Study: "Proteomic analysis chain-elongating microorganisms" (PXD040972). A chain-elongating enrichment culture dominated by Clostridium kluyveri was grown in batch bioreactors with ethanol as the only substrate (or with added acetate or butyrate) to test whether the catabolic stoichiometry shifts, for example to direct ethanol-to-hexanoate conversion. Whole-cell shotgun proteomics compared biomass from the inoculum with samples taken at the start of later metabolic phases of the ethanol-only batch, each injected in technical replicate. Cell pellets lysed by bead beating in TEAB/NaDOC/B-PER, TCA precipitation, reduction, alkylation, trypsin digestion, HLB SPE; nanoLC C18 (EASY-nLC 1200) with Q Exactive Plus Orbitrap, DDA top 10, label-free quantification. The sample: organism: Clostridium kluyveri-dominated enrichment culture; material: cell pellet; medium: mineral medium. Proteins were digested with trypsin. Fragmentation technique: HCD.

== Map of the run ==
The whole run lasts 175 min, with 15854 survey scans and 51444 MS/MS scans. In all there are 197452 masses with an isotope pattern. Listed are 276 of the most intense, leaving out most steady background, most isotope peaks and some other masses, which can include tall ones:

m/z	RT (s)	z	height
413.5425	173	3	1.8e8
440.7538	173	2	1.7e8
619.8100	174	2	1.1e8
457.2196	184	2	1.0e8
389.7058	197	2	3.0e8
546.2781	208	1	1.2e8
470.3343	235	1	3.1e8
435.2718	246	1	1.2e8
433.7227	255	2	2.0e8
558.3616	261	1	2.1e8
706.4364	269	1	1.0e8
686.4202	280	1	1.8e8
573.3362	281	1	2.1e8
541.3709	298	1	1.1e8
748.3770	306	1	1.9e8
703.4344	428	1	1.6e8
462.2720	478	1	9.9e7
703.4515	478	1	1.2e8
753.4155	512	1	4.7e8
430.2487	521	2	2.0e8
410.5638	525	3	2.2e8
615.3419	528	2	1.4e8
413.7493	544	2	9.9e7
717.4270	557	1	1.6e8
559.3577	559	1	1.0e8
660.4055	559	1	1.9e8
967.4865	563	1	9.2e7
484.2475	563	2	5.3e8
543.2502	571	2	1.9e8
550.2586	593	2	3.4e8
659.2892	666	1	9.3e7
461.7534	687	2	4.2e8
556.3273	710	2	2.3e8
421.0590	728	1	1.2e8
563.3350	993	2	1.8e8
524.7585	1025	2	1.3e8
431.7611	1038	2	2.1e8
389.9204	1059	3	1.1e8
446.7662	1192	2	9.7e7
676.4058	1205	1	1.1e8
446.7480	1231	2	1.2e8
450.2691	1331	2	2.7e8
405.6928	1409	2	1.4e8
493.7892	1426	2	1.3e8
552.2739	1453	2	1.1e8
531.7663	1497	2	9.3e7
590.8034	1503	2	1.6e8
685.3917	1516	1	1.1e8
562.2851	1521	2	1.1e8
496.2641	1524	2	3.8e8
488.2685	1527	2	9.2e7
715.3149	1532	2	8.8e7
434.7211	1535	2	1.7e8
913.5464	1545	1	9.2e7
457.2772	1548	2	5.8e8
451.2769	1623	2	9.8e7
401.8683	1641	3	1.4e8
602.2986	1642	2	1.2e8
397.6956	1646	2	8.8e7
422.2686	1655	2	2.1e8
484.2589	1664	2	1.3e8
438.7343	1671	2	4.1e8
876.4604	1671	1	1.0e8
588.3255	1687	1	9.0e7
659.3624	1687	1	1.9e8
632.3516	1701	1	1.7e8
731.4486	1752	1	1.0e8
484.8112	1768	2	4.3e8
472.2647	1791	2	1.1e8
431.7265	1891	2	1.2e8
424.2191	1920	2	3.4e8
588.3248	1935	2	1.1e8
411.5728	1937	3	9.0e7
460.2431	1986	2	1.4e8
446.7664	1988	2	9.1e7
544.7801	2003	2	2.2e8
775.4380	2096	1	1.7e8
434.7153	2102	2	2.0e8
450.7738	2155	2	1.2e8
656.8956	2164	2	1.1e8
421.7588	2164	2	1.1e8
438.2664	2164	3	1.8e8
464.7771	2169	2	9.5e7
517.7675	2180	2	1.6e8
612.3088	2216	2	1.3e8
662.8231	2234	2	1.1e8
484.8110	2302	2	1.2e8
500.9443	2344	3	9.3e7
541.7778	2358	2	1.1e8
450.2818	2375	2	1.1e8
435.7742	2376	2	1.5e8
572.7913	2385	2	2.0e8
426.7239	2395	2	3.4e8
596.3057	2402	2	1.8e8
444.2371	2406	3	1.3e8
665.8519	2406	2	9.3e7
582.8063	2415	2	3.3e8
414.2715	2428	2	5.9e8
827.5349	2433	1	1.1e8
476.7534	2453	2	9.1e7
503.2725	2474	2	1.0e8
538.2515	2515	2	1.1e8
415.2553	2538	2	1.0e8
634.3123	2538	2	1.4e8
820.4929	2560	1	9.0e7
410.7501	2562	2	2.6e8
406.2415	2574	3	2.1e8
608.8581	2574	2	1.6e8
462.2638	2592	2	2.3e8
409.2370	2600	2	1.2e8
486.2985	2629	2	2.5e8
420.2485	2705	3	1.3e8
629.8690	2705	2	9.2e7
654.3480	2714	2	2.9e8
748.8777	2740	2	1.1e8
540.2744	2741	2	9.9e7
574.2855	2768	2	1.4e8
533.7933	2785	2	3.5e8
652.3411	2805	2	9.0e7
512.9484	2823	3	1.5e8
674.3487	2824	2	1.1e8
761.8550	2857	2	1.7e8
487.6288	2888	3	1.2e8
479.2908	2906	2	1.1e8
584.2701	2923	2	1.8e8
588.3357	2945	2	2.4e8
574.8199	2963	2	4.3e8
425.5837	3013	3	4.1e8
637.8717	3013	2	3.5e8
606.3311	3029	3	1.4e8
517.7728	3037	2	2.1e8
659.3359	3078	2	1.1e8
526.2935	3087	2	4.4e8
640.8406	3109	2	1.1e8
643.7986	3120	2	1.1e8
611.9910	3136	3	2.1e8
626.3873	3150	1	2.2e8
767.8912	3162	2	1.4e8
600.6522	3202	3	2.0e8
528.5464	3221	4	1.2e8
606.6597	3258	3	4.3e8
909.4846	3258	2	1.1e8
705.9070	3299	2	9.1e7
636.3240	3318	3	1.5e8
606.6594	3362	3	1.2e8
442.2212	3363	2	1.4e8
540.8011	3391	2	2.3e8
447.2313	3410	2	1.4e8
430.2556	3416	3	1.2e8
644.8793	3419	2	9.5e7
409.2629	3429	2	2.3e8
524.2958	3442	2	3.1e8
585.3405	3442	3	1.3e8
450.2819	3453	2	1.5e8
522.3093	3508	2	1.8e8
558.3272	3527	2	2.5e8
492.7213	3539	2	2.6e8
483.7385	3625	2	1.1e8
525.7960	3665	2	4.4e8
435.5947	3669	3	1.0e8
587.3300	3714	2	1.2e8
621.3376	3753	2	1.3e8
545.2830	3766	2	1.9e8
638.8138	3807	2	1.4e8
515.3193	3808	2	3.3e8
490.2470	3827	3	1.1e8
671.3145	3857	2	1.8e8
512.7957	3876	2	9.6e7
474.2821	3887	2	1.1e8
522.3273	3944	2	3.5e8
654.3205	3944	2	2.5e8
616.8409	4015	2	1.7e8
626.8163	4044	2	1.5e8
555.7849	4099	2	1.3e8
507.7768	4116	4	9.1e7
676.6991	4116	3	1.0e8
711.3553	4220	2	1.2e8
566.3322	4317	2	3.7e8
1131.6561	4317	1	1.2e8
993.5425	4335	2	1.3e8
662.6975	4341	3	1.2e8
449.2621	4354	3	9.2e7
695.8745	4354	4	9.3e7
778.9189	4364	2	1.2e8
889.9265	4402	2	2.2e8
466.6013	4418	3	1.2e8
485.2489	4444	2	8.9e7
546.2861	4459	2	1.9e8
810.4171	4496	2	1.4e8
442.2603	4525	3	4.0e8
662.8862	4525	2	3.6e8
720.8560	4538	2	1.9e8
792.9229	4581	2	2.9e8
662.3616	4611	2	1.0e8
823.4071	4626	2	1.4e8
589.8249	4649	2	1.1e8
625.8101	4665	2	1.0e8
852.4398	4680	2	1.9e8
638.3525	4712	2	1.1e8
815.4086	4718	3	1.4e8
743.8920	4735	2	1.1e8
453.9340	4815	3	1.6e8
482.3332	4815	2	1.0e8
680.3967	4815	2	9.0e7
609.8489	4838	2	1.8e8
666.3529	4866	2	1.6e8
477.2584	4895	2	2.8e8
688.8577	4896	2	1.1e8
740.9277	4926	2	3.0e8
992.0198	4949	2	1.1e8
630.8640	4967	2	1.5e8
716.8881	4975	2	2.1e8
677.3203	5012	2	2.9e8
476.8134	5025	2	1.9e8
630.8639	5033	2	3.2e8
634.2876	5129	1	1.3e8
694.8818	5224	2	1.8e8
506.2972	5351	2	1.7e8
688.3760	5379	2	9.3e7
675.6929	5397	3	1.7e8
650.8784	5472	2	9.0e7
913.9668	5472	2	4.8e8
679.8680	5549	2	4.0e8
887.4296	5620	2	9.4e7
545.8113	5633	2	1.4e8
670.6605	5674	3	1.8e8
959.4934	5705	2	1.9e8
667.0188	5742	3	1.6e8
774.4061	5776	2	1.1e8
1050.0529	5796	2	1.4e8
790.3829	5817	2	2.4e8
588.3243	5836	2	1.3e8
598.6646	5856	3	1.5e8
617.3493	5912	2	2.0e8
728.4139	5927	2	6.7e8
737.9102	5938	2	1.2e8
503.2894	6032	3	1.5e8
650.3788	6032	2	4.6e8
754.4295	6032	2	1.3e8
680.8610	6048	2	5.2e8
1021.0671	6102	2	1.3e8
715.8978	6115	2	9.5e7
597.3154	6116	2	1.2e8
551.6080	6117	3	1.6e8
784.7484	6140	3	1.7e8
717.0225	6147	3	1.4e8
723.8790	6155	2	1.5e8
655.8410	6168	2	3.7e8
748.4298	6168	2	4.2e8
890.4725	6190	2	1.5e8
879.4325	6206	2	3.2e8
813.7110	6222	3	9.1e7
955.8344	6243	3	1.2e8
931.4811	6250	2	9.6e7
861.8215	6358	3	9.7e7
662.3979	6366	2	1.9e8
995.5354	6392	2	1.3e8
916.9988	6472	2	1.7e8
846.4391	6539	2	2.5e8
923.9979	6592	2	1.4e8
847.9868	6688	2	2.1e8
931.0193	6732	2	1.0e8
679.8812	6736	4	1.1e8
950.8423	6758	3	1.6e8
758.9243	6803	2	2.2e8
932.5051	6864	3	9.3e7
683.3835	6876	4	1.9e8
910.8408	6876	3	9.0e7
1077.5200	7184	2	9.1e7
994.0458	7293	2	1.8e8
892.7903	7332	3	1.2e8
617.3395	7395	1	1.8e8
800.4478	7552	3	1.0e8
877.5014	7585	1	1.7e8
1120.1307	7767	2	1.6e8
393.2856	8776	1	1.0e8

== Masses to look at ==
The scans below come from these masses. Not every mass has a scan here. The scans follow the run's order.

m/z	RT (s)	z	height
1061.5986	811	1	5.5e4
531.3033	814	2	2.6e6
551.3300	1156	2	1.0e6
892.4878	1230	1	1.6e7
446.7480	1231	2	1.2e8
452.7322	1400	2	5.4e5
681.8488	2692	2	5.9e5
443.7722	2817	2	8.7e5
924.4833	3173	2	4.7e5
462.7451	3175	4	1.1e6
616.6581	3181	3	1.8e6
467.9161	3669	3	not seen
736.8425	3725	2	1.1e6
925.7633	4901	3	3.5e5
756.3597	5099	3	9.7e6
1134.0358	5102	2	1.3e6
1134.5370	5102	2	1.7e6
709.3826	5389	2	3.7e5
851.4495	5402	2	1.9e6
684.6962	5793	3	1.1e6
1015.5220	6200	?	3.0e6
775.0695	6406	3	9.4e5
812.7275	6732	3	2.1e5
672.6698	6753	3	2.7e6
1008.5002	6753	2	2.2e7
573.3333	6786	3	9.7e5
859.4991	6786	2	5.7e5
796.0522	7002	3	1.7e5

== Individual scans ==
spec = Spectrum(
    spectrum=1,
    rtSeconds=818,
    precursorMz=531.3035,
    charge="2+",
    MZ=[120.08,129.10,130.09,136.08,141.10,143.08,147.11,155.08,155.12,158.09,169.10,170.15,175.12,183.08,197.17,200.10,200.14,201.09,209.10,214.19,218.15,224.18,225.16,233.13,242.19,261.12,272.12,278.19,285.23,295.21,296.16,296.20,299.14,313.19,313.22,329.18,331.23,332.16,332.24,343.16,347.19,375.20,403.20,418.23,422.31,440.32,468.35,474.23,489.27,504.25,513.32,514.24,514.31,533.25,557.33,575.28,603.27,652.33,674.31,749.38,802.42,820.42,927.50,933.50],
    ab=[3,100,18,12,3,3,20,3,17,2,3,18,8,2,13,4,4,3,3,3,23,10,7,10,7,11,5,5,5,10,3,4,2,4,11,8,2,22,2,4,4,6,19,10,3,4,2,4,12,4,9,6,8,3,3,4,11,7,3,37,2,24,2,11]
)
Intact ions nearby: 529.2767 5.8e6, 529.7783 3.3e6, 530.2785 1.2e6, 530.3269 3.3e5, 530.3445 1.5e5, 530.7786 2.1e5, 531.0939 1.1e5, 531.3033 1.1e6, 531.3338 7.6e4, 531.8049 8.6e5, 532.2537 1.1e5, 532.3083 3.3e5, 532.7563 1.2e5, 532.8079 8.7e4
Hits: {"KLAPYAAEAK": 0.99}
Fragment annotation: 129.10: y1-H2O; 749.38: y7; 820.42: y8; 218.15: y2; 332.16: int. APY; 147.11: y1; 403.20: int. APYA; 130.09: y1-NH3; 489.27: y5; 136.08: Imm-Y; 603.27: int. PYAAEA; 261.12: int. PY; 313.22: b3; 933.50: y9; 224.18: b2-H2O; 418.23: y4; 233.13: int. PY-CO; 295.21: b3-H2O; 329.18: y3-H2O; 225.16: b2-NH3; 652.33: y6; 242.19: b2; 375.20: y7²⁺; 285.23: a3; 272.12: int. AAE; 347.19: y3; 296.20: b3-NH3; 200.14: y2-H2O; 343.16: int. AAEA; 169.10: int. AP; 141.10: int. AP-CO; 143.08: int. AA; 201.09: int. AE; 214.19: a2; 802.42: y8-H2O; 183.08: int. AE-H2O

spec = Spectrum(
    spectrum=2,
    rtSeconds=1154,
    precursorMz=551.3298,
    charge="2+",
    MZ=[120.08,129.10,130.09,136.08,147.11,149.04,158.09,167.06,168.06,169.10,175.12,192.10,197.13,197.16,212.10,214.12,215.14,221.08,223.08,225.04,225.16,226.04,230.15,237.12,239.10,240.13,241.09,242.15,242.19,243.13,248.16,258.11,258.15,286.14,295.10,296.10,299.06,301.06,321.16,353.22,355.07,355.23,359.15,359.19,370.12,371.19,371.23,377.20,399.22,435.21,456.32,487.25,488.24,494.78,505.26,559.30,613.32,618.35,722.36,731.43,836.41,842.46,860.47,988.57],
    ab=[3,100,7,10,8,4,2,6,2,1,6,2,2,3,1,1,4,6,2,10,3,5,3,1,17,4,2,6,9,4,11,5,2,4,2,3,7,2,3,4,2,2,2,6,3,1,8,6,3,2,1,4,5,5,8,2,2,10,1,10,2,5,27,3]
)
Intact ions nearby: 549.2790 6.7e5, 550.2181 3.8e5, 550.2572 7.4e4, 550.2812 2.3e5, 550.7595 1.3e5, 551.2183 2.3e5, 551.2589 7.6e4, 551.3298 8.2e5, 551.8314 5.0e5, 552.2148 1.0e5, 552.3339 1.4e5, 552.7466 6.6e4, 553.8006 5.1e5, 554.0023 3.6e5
Hits: {"LKEIIQETK": 0.99}
Fragment annotation: 129.10: y1-H2O; 860.47: y7; 248.16: y2; 731.43: y6; 618.35: y5; 242.19: b2; 505.26: y4; 147.11: y1; 371.23: b3; 130.09: y1-NH3; 359.19: y3-H2O; 377.20: y3; 842.46: y7-H2O; 488.24: y4-NH3; 494.78: y8²⁺; 353.22: b3-H2O; 487.25: y4-H2O; 988.57: y8; 230.15: y2-H2O; 225.16: b2-NH3; 355.23: int. IIQ; 359.15: int. QET; 371.19: int. IQE

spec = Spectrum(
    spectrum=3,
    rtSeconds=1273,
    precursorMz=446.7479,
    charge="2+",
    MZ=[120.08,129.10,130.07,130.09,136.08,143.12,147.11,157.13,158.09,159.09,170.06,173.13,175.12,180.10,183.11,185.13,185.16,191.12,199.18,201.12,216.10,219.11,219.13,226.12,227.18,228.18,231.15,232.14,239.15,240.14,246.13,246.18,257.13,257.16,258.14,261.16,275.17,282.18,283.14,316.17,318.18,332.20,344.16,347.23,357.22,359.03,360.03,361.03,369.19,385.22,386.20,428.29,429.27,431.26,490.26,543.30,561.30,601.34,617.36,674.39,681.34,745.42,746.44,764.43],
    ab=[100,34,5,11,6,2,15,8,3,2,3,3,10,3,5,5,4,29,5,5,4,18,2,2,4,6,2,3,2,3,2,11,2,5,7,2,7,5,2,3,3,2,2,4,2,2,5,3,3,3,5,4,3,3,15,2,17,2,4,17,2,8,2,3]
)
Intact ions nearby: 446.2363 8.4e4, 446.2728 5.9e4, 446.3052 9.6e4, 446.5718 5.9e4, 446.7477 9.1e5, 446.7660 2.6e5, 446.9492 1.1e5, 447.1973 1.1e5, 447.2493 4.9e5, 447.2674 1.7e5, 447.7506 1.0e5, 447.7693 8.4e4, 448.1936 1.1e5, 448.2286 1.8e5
Hits: {"FALASQQK": 0.99}
Fragment annotation: 120.08: Imm-F; 129.10: y1-H2O; 191.12: a2; 219.11: b2; 674.39: y6; 561.30: y5; 147.11: y1; 490.26: b5; 130.09: y1-NH3; 745.42: y7; 157.13: int. AL-CO; 258.14: y2-NH3; 275.17: y2; 257.16: y2-H2O; 386.20: y3-NH3; 185.13: int. AL; 216.10: int. SQ; 385.22: b4-H2O; 344.16: int. SQQ; 332.20: b3; 257.13: int. QQ; 543.30: y5-H2O

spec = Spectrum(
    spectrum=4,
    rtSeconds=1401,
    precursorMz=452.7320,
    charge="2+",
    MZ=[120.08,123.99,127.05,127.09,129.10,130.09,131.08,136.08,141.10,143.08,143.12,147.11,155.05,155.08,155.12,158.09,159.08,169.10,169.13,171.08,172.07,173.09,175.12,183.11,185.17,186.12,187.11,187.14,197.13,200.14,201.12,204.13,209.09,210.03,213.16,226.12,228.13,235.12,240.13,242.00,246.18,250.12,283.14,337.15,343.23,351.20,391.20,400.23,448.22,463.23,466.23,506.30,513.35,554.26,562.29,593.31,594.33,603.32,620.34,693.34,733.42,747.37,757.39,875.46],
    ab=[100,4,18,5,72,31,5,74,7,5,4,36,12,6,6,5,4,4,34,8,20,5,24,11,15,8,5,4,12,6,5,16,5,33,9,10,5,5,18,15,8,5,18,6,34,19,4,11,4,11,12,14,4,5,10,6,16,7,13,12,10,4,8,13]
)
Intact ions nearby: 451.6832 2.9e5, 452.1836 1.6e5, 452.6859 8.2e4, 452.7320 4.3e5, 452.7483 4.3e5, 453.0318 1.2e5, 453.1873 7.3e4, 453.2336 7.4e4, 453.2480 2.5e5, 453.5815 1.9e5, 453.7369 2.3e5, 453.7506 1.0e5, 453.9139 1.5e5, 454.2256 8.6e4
Hits: {"FYKDFGK": 0.99}
Fragment annotation: 120.08: Imm-F; 136.08: Imm-Y; 129.10: y1-H2O; 147.11: y1; 130.09: y1-NH3; 351.20: y3; 283.14: a2; 204.13: y2; 594.33: y5; 466.23: y4; 186.12: y2-H2O; 757.39: y6; 187.11: y2-NH3; 554.26: b4; 448.22: y4-H2O; 391.20: int. KDF

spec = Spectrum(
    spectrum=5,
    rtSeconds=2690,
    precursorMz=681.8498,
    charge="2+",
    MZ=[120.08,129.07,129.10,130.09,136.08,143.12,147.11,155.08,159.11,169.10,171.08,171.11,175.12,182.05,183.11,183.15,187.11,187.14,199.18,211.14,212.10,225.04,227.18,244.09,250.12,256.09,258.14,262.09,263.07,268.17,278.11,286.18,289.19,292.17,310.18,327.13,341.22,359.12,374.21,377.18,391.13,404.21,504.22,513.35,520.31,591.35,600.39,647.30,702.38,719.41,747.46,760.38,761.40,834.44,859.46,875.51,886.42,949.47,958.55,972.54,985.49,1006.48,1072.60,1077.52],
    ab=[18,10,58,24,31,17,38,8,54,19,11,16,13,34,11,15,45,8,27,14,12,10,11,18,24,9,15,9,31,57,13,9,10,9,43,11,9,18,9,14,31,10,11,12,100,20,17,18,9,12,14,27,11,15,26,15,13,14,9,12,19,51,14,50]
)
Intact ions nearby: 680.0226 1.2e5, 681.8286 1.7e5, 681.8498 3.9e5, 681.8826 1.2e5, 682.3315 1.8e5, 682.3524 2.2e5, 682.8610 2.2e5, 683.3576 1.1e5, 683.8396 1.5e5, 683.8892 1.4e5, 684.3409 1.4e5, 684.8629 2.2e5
Hits: unknown
Part of the spectrum fits: DM(+15.99)QLVINEDAAK, 2+, precursor 681.83. Ions: 147.11: y1; 263.07: b2; 289.19: y3; 391.13: b3; 404.21: y4; 504.22: b4; 647.30: y6; 760.38: y7; 859.46: y8; 972.54: y9

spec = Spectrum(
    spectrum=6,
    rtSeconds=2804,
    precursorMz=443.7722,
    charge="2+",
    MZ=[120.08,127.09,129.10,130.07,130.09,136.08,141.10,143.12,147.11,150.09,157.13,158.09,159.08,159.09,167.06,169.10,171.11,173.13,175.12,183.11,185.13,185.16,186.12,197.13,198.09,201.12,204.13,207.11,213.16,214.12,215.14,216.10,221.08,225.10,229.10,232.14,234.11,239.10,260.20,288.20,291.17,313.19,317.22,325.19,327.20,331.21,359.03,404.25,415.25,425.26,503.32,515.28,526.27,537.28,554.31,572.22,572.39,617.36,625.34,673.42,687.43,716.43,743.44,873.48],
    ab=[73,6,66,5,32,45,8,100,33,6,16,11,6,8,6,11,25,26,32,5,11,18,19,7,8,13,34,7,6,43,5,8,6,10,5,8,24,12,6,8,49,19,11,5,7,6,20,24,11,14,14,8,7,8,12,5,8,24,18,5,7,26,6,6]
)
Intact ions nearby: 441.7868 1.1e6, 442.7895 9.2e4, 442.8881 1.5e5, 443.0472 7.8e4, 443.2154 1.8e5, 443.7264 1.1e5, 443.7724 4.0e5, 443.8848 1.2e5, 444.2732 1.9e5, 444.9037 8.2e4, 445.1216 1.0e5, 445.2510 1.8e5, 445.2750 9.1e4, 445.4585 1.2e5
Hits: {"GIVNVISGK": 0.99}
Fragment annotation: 143.12: a2; 129.10: y1-H2O; 291.17: y3; 204.13: y2; 147.11: y1; 130.09: y1-NH3; 716.43: y7; 171.11: b2; 404.25: y4; 617.36: y6; 186.12: y2-H2O; 313.19: int. VNV; 503.32: y5; 327.20: int. IVN

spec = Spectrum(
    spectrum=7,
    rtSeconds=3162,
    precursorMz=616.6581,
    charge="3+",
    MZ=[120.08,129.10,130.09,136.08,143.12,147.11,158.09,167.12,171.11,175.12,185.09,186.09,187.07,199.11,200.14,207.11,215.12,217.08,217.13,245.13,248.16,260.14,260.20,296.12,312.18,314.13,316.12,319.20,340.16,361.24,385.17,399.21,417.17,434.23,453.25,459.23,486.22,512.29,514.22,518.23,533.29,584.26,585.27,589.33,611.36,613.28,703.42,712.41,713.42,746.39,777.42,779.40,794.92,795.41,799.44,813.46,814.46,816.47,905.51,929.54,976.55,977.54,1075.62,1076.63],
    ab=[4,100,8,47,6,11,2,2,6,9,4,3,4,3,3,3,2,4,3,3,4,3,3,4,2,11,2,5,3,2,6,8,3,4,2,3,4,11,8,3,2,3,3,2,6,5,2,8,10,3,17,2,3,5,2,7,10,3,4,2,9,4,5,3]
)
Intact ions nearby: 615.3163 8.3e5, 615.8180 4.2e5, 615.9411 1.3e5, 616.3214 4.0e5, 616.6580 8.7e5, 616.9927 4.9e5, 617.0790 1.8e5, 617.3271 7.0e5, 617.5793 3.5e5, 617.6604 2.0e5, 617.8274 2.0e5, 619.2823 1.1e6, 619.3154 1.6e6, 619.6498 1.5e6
Hits: {"MKPTDAEVAKPFVDATK": 0.99}
Fragment annotation: 129.10: y1-H2O; 777.42: y7; 147.11: y1; 976.55: y9; 130.09: y1-NH3; 319.20: y3; 1075.62: y10; 120.08: Imm-F; 434.23: y4; 248.16: y2; 905.51: y8; 794.92: y15²⁺; 260.14: b2; 746.39: y14²⁺; 533.29: y5

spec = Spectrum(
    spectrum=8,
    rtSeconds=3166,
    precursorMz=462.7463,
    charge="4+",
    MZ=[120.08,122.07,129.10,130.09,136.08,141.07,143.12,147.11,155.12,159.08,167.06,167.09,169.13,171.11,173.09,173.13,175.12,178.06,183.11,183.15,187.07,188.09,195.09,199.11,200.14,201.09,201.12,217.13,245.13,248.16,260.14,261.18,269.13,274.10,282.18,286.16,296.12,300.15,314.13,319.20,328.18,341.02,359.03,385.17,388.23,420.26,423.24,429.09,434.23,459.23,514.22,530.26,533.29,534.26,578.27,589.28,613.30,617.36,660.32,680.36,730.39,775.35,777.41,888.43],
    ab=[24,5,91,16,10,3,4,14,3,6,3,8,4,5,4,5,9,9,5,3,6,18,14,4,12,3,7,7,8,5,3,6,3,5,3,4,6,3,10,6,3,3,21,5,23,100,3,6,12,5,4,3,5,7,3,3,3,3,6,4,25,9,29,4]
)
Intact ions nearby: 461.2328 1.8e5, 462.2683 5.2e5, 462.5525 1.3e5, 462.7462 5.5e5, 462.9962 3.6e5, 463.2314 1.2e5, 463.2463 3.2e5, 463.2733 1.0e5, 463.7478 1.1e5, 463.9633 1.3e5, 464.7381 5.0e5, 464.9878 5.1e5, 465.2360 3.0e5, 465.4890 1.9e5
The same neutral mass as scan 7, at another charge and at about the same time. Recurring here: that scan's b2, y1, y2, y3, y4, y5 and y7.
Hits: {"MKPTDAEVAKPFVDATK": 0.99}
Fragment annotation: 129.10: y1-H2O; 777.41: y7; 120.08: Imm-F; 130.09: y1-NH3; 147.11: y1; 434.23: y4; 319.20: y3; 248.16: y2; 533.29: y5; 680.36: y6; 260.14: b2

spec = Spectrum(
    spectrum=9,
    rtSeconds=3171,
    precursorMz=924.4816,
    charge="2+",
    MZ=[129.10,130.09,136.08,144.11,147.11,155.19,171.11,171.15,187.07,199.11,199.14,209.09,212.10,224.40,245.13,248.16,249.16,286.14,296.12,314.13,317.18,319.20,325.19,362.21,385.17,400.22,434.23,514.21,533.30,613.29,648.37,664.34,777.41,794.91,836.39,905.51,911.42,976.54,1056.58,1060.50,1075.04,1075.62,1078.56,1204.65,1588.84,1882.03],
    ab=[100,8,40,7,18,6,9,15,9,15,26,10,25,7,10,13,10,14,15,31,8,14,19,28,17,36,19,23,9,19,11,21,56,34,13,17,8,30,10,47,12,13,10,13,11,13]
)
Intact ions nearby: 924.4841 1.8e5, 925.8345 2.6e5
Same neutral mass as scan 7, at another charge and at about the same time. The peaks in common include scan 7's y3, y4, y5, y7, y8, y9, y10 and y15²⁺.
Hits: {"MKPTDAEVAKPFVDATK": 0.99}
Fragment annotation: 129.10: y1-H2O; 777.41: y7; 794.91: y15²⁺; 314.13: int. PTD; 976.54: y9; 514.21: int. PTDAE; 613.29: int. PTDAEV; 434.23: y4; 147.11: y1; 905.51: y8; 385.17: int. PTDA; 296.12: int. PTD-H2O; 286.14: int. VDA; 319.20: y3; 1075.62: y10; 248.16: y2; 1204.65: y11; 1588.84: y15; 533.30: y5; 130.09: y1-NH3

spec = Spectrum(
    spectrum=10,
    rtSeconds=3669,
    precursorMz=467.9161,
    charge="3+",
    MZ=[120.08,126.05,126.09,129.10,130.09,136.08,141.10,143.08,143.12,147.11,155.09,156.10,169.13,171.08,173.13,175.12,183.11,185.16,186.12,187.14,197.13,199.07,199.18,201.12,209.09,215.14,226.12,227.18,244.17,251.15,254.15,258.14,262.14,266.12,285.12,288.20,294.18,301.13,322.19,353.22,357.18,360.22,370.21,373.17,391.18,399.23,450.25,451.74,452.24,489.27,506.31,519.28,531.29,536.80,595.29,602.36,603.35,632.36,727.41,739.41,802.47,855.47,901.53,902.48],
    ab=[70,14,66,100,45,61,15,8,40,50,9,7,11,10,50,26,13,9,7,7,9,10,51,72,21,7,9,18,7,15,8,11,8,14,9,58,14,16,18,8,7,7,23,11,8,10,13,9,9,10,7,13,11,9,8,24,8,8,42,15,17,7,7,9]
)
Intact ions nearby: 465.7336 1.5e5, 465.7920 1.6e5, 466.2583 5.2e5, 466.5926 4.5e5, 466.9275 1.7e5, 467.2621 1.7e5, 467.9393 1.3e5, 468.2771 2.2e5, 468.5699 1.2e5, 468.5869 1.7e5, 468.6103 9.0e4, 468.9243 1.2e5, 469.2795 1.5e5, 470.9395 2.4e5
Hits: {"ESLGIYHLENVK": 0.95}
Fragment annotation: 129.10: y1-H2O; 136.08: Imm-Y; 147.11: y1; 130.09: y1-NH3; 602.36: y5; 370.21: y6²⁺; 739.41: y6; 258.14: int. SLG; 489.27: y4; 199.07: b2-H2O; 902.48: y7; 452.24: y7²⁺ 13C; 536.80: y9²⁺; 451.74: y7²⁺; 360.22: y3; 357.18: int. LEN

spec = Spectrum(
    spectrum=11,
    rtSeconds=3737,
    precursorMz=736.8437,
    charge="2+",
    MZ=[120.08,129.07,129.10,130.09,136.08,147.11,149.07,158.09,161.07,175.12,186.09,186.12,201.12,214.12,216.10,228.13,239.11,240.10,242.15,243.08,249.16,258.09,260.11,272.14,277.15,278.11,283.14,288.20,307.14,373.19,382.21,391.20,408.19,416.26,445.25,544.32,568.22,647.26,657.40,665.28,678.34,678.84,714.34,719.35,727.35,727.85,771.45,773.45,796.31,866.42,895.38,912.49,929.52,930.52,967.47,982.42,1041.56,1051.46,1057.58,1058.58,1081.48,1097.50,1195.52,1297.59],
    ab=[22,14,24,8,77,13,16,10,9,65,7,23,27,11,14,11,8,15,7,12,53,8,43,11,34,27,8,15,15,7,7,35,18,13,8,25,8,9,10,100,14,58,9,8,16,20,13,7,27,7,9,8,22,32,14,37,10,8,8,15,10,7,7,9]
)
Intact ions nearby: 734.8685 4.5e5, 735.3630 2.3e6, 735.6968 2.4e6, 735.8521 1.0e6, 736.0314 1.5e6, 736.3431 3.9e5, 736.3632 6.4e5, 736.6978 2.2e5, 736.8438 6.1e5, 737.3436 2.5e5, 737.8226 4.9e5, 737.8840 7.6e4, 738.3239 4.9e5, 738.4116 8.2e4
Hits: {"IYNVAVM(+15.99)PC(+57.02)TC(+57.02)K at M+1": 0.99}
Fragment annotation: 665.28: y5; 136.08: Imm-Y; 249.16: a2; 982.42: y8; 391.20: b3; 277.15: b2; 129.10: y1-H2O; 408.19: y3; 307.14: y2; 147.11: y1; 1081.48: y9; 647.26: y5-H2O; 568.22: y4; 130.09: y1-NH3; 373.19: b3-H2O; 1195.52: y10

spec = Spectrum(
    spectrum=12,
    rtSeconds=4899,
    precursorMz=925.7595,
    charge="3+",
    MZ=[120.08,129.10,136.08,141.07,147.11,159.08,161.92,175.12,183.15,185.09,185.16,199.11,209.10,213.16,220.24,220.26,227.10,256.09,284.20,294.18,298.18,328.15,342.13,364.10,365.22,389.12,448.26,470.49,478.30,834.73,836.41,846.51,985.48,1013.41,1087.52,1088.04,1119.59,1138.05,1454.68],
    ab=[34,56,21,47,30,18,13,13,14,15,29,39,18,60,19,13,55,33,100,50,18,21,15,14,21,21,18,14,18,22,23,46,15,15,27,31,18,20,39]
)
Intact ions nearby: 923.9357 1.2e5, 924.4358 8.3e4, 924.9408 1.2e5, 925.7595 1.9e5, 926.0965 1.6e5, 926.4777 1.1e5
Hits: {"GTDPETGEETDRPADDNQPLSALAFK at M+1": 0.90}
Fragment annotation: 129.10: y1-H2O; 294.18: y2; 141.07: b2-H2O; 846.51: y8; 120.08: Imm-F; 256.09: b3-H2O; 147.11: y1; 1087.52: y20²⁺; 365.22: y3; 328.15: int. PET; 1138.05: y21²⁺; 478.30: y4; 298.18: int. PLS; 159.08: b2; 1013.41: b19²⁺; 985.48: y18-H2O²⁺; 342.13: int. DPE

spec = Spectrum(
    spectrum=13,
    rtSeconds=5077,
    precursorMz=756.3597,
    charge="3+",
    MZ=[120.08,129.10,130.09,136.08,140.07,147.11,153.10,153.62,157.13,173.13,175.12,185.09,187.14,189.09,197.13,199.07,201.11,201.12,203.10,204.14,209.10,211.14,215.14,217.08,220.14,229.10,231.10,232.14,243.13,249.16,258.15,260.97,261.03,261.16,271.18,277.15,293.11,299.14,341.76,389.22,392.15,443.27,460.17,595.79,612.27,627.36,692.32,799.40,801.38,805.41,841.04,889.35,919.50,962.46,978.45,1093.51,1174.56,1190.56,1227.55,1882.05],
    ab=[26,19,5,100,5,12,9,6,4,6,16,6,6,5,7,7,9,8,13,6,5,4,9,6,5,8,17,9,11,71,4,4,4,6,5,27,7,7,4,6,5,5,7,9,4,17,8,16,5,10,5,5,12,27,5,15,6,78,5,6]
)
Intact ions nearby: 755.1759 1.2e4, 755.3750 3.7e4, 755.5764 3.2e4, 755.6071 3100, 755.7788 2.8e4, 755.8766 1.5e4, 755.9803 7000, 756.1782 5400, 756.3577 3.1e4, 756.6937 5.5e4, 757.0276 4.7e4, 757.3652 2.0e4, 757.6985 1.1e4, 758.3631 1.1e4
Hits: {"YILESEENVPMYGDTTIHR": 0.90}
Fragment annotation: 136.08: Imm-Y; 1190.56: y10; 249.16: a2; 962.46: y8; 277.15: b2; 627.36: y5; 175.12: y1; 799.40: y7; 1093.51: y9; 203.10: int. TT; 243.13: int. LE; 595.79: y10²⁺; 215.14: int. TI; 201.11: int. PM-CO; 229.10: int. PM; 199.07: int. ES-H2O; 460.17: int. SEEN; 197.13: int. VP; 1174.56: b10; 217.08: int. ES; 187.14: int. TI-CO; 185.09: int. TT-H2O; 978.45: b8; 189.09: int. ES-CO

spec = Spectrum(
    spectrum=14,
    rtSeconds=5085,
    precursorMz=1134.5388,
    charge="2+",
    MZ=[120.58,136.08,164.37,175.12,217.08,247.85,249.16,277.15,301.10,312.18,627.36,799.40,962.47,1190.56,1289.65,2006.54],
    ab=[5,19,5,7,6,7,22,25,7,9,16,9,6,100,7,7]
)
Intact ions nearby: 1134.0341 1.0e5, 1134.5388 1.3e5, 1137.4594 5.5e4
Hits: {"YILESEENVPMYGDTTIHR at M+1": 0.90}
Fragment annotation: 1190.56: y10; 277.15: b2; 249.16: a2; 136.08: Imm-Y; 627.36: y5; 312.18: y2; 799.40: y7; 1289.65: y11; 175.12: y1; 962.47: y8; 217.08: int. ES

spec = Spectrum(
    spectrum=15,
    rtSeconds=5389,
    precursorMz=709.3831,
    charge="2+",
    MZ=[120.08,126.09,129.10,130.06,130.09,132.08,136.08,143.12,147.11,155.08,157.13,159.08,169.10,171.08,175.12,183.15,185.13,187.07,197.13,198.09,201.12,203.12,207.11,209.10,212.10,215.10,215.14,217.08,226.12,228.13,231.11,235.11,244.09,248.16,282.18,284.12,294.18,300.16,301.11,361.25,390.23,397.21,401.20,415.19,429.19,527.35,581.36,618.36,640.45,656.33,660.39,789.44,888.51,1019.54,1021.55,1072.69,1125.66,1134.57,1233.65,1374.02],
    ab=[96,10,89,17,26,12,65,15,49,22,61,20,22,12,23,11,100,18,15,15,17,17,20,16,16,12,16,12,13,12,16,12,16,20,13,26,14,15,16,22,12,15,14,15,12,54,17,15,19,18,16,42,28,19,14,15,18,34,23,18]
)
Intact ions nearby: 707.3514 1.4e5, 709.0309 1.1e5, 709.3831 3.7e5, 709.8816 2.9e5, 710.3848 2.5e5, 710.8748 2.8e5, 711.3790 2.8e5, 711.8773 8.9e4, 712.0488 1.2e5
Hits: {"IAVDMVEEGLITK": 0.99}
Fragment annotation: 185.13: b2; 129.10: y1-H2O; 157.13: a2; 147.11: y1; 789.44: y7; 1134.57: y10; 888.51: y8; 130.09: y1-NH3; 1233.65: y11; 361.25: y3; 248.16: y2; 1019.54: y9; 660.39: y6; 300.16: int. EGL

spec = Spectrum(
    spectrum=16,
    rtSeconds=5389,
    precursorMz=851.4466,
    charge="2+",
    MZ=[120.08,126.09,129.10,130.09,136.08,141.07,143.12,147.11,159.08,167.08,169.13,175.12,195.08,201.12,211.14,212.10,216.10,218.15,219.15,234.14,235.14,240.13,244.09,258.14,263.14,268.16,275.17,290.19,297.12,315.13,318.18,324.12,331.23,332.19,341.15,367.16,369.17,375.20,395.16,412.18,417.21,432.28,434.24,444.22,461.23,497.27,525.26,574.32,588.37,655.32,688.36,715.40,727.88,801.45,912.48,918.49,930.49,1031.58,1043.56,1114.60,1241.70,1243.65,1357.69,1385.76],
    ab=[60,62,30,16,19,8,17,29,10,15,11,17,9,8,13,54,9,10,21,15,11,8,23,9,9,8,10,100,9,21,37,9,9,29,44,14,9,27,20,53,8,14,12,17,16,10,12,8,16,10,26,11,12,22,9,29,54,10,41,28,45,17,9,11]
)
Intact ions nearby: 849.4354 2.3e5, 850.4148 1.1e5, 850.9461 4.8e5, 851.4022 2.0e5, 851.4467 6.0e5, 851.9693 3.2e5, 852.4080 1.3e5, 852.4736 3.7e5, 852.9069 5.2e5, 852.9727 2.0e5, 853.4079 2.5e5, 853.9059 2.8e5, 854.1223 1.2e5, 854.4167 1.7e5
Hits: {"FVPNEAIEINLEGGAK at M+1": 0.99}
Fragment annotation: 120.08: Imm-F; 930.49: y9; 412.18: int. PNEA; 341.15: int. PNE; 1043.56: y10; 129.10: y1-H2O; 147.11: y1; 332.19: y4; 1114.60: y11; 688.36: y7; 244.09: int. EGG; 801.45: y8; 315.13: int. NEA; 219.15: a2; 1243.65: y12; 130.09: y1-NH3; 461.23: y5; 727.88: y14²⁺; 525.26: int. PNEAI; 275.17: y3; 218.15: y2; 258.14: y3-NH3; 1357.69: y13; 297.12: int. NEA-H2O; 912.48: y9-H2O; 201.12: y2-NH3; 574.32: y6

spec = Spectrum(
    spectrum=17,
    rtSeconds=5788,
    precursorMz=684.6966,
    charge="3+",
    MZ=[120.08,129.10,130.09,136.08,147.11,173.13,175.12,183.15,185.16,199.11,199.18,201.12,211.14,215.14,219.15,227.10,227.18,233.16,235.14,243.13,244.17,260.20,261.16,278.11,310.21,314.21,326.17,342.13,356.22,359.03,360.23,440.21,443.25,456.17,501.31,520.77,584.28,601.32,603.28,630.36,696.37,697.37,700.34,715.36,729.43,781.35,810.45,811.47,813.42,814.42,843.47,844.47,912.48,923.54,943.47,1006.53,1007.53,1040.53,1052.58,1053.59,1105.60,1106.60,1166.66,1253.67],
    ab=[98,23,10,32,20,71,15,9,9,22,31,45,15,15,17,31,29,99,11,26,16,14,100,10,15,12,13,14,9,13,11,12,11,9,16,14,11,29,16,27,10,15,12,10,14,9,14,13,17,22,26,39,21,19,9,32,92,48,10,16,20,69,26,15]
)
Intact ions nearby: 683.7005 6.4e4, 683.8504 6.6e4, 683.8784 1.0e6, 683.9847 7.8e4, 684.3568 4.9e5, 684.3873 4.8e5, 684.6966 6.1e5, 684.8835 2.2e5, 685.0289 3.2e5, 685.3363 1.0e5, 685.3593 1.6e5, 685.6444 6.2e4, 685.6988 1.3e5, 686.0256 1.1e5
Hits: {"MDKDIPLVVPEVNPEDIK at M+1": 0.99}
Fragment annotation: 1040.53: y9; 601.32: y5; 129.10: y1-H2O; 814.42: y7; 912.48: b8; 147.11: y1; 813.42: b7; 603.28: b5; 260.20: y2; 520.77: y9²⁺; 700.34: b6; 130.09: y1-NH3; 715.36: y6; 943.47: y8

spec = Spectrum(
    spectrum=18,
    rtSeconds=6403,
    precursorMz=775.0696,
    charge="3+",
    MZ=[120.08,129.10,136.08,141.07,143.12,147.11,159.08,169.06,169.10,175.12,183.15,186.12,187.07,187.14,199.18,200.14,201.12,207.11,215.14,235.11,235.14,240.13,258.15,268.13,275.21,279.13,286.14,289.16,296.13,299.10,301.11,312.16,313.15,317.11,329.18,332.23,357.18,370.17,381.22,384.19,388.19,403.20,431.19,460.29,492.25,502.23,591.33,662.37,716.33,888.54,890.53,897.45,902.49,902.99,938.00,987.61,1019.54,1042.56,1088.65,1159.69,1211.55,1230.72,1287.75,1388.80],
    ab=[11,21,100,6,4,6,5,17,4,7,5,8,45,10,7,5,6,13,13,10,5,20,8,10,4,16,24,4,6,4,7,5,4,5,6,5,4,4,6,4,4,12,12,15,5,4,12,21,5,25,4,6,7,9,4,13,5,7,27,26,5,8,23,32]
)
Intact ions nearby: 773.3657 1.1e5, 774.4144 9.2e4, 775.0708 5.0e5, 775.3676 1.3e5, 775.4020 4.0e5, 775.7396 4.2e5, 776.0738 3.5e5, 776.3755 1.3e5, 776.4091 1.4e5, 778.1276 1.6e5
Hits: {"EGVYAGGDSVTGAATVILAMGAGKK": 0.99}
Fragment annotation: 136.08: Imm-Y; 187.07: b2; 1388.80: y15; 1088.65: y11; 1159.69: y12; 888.54: y9; 286.14: b3; 1287.75: y14; 129.10: y1-H2O; 662.37: y7; 169.06: b2-H2O; 460.29: y5; 207.11: int. YA-CO; 987.61: y10; 591.33: y6; 431.19: b4-H2O; 235.11: int. YA; 268.13: b3-H2O; 902.99: y20²⁺ 13C; 1230.72: y13; 258.15: a3; 186.12: int. GK; 301.11: int. AGGD; 902.49: y20²⁺; 147.11: y1; 201.12: int. VT; 329.18: int. VTGA; 159.08: a2; 1019.54: y22²⁺; 317.11: int. GGDS; 332.23: y3; 938.00: y21²⁺; 502.23: b5-H2O; 275.21: y2

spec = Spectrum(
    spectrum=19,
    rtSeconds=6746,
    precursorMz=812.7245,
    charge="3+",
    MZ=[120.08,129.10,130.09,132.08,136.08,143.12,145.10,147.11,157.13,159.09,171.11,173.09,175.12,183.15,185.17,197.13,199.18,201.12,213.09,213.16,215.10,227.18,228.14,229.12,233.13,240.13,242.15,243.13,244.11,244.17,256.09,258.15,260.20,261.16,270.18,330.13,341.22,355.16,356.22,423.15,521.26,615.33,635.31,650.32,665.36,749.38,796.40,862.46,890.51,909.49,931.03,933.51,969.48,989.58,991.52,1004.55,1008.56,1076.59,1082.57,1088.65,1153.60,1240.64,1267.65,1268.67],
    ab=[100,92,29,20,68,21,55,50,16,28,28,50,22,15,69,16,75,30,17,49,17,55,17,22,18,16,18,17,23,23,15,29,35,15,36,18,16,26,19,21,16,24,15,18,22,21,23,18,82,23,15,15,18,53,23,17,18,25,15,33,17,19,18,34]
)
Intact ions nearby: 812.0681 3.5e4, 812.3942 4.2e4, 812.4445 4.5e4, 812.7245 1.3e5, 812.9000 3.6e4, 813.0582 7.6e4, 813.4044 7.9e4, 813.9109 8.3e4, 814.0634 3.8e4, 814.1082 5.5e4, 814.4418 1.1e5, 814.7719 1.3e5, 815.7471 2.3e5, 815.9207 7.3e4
Hits: none found

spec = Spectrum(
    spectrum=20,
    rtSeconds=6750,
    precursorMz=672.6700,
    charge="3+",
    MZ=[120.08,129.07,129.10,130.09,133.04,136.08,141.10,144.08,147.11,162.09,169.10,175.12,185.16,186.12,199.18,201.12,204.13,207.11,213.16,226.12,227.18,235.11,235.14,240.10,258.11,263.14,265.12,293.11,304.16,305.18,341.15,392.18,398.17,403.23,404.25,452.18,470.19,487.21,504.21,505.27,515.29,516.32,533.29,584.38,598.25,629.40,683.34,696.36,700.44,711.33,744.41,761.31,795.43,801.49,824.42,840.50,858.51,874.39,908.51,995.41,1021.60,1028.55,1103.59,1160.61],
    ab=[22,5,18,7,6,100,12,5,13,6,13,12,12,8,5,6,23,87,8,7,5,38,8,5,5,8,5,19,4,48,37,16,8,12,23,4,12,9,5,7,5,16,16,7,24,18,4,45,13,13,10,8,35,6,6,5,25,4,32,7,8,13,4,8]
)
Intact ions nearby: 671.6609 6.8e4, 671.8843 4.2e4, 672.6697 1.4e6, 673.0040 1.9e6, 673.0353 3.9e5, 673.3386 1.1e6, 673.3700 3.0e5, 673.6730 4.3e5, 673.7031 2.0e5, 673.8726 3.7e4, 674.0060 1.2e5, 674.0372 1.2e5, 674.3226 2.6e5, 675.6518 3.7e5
Hits: {"SFYPAGDEQILVYEVTGK": 0.99}
Fragment annotation: 136.08: Imm-Y; 207.11: a2; 305.18: y3; 696.36: y6; 235.11: b2; 341.15: int. PAGD; 795.43: y7; 908.51: y8; 598.25: int. PAGDEQ; 204.13: y2; 404.25: y4; 120.08: Imm-F; 293.11: int. YE; 129.10: y1-H2O; 392.18: int. VYE; 533.29: y5; 169.10: int. PA; 147.11: y1; 185.16: int. LV-CO; 141.10: int. PA-CO; 470.19: int. PAGDE; 213.16: int. LV; 1021.60: y9; 235.14: int. VY-CO; 398.17: b3; 263.14: int. VY; 130.09: y1-NH3; 226.12: int. PAG; 995.41: b9; 201.12: int. VT; 265.12: int. YE-CO; 227.18: int. IL; 199.18: int. IL-CO; 515.29: y5-H2O; 258.11: int. EQ; 240.10: int. EQ-H2O; 129.07: int. AG
Probable second peptide in the scan: KGLATLC(+57.02)IGGGMGTALIVER, 3+, precursor 673.04. Ions: 175.12: y1; 186.12: b2; 304.16: y2; 403.23: y3; 516.32: y4; 584.38: b6; 629.40: y5; 700.44: y6; 744.41: b7; 858.51: y8; 1028.55: b11; 1103.59: y11; 1160.61: y12

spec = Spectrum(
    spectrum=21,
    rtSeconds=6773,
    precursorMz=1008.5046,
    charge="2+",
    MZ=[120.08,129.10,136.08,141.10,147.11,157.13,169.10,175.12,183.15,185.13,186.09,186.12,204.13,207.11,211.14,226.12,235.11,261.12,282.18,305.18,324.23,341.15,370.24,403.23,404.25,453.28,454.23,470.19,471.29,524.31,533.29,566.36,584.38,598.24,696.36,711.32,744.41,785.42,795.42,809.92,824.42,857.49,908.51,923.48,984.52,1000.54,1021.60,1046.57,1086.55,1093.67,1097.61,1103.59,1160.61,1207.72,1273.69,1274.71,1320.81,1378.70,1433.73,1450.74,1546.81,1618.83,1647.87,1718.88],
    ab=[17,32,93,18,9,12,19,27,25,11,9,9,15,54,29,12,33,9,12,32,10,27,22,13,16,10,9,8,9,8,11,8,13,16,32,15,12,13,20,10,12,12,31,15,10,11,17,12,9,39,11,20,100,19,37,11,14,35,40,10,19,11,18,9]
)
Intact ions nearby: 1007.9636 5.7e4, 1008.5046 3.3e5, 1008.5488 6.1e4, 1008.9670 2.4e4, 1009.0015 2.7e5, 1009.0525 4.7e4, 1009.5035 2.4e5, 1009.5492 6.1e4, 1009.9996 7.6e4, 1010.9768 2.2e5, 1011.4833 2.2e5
The same neutral mass as scan 20, at another charge and at about the same time. Shared peaks include that scan's y2, y3, y4, y5, y6, y7, y8 and y9.
Hits: {"SFYPAGDEQILVYEVTGK": 0.99}
Fragment annotation: 136.08: Imm-Y; 207.11: a2; 1433.73: y13-NH3; 235.11: b2; 305.18: y3; 696.36: y6; 129.10: y1-H2O; 908.51: y8; 341.15: int. PAGD; 795.42: y7; 120.08: Imm-F; 1021.60: y9; 404.25: y4; 204.13: y2; 226.12: int. PAG; 1618.83: y15; 533.29: y5; 1450.74: y13; 809.92: y15²⁺; 147.11: y1; 470.19: int. PAGDE
Probable second peptide in the scan: KGLATLC(+57.02)IGGGMGTALIVER, 2+, precursor 1009.05. Ions: 175.12: y1; 186.12: b2; 370.24: b4; 403.23: y3; 471.29: b5; 584.38: b6; 744.41: b7; 857.49: b8; 1046.57: y10; 1103.59: y11; 1160.61: y12; 1273.69: y13; 1546.81: y15; 1647.87: y16

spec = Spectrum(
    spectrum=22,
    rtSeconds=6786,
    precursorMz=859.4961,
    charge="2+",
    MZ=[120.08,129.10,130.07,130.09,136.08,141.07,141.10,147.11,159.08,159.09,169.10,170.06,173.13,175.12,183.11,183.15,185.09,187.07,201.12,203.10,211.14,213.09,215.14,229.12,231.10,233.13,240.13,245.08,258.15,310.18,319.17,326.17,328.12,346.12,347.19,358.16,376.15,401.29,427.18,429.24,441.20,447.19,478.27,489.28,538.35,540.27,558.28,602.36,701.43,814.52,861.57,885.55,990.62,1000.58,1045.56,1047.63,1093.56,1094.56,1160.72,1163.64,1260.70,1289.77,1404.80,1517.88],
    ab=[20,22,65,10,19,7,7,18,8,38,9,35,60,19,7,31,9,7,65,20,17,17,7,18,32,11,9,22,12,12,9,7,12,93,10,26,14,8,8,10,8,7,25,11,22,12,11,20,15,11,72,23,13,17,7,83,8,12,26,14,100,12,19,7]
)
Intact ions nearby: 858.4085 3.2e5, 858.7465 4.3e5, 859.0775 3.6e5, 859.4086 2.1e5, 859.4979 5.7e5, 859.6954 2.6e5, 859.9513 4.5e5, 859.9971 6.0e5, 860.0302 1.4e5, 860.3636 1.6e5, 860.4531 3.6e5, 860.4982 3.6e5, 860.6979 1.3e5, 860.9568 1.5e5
Hits: {"TVIDEIGEPLIHLIR": 0.99}
Fragment annotation: 1047.63: y9; 861.57: y7; 201.12: b2; 173.13: a2; 358.16: int. IDE; 1160.72: y10; 538.35: y4; 175.12: y1; 1404.80: y12; 990.62: y8; 540.27: b5-H2O; 1289.77: y11; 558.28: b5; 429.24: b4; 401.29: y3; 1517.88: y13; 183.11: b2-H2O

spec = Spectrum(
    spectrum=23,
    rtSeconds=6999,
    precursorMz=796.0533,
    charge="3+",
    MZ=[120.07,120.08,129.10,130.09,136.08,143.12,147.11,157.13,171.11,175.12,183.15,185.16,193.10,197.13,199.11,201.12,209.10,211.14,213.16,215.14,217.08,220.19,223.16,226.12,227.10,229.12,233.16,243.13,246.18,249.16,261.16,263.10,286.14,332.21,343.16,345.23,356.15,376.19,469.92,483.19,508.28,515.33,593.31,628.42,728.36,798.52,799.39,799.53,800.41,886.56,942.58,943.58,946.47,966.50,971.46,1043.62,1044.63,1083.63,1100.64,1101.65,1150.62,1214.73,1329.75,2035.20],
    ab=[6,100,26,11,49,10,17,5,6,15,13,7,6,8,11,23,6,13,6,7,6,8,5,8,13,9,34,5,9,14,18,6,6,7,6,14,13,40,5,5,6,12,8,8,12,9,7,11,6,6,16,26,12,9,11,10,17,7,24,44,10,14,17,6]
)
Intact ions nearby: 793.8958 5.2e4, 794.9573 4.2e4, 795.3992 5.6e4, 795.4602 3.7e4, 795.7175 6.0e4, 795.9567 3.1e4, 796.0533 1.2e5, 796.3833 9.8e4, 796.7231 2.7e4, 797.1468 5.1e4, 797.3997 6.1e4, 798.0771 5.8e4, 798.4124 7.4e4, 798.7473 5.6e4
Hits: {"HIVNEFGSSPEEIFAGYFDVK at M+1": 0.90}
Fragment annotation: 120.08: Imm-F; 136.08: Imm-Y; 129.10: y1-H2O; 147.11: y1; 356.15: int. PEE; 728.36: y6; 946.47: y8; 971.46: b9; 130.09: y1-NH3; 246.18: y2; 593.31: b5; 799.39: y7; 332.21: b3-H2O; 508.28: y4; 343.16: int. VNE; 483.19: int. GYFD; 223.16: a2

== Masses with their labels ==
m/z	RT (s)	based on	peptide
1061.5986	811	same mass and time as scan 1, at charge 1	KLAPYAAEAK
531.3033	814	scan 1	KLAPYAAEAK
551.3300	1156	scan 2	LKEIIQETK
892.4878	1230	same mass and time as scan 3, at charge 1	FALASQQK
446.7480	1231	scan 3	FALASQQK
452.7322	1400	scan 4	FYKDFGK
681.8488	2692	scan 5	unknown
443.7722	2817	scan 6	GIVNVISGK
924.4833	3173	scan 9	MKPTDAEVAKPFVDATK
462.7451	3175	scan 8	MKPTDAEVAKPFVDATK
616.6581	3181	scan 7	MKPTDAEVAKPFVDATK
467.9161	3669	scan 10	ESLGIYHLENVK
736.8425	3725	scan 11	IYNVAVM(+15.99)PC(+57.02)TC(+57.02)K at M+1
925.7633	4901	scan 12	GTDPETGEETDRPADDNQPLSALAFK at M+1
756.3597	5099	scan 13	YILESEENVPMYGDTTIHR
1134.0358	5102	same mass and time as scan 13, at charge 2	YILESEENVPMYGDTTIHR
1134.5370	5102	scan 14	YILESEENVPMYGDTTIHR at M+1
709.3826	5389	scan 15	IAVDMVEEGLITK
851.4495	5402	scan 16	FVPNEAIEINLEGGAK at M+1
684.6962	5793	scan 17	MDKDIPLVVPEVNPEDIK at M+1
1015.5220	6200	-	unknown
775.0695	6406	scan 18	EGVYAGGDSVTGAATVILAMGAGKK
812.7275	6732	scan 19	unknown
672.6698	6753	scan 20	SFYPAGDEQILVYEVTGK
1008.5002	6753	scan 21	SFYPAGDEQILVYEVTGK
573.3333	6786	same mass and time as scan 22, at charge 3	TVIDEIGEPLIHLIR
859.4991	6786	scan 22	TVIDEIGEPLIHLIR
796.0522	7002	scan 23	HIVNEFGSSPEEIFAGYFDVK at M+1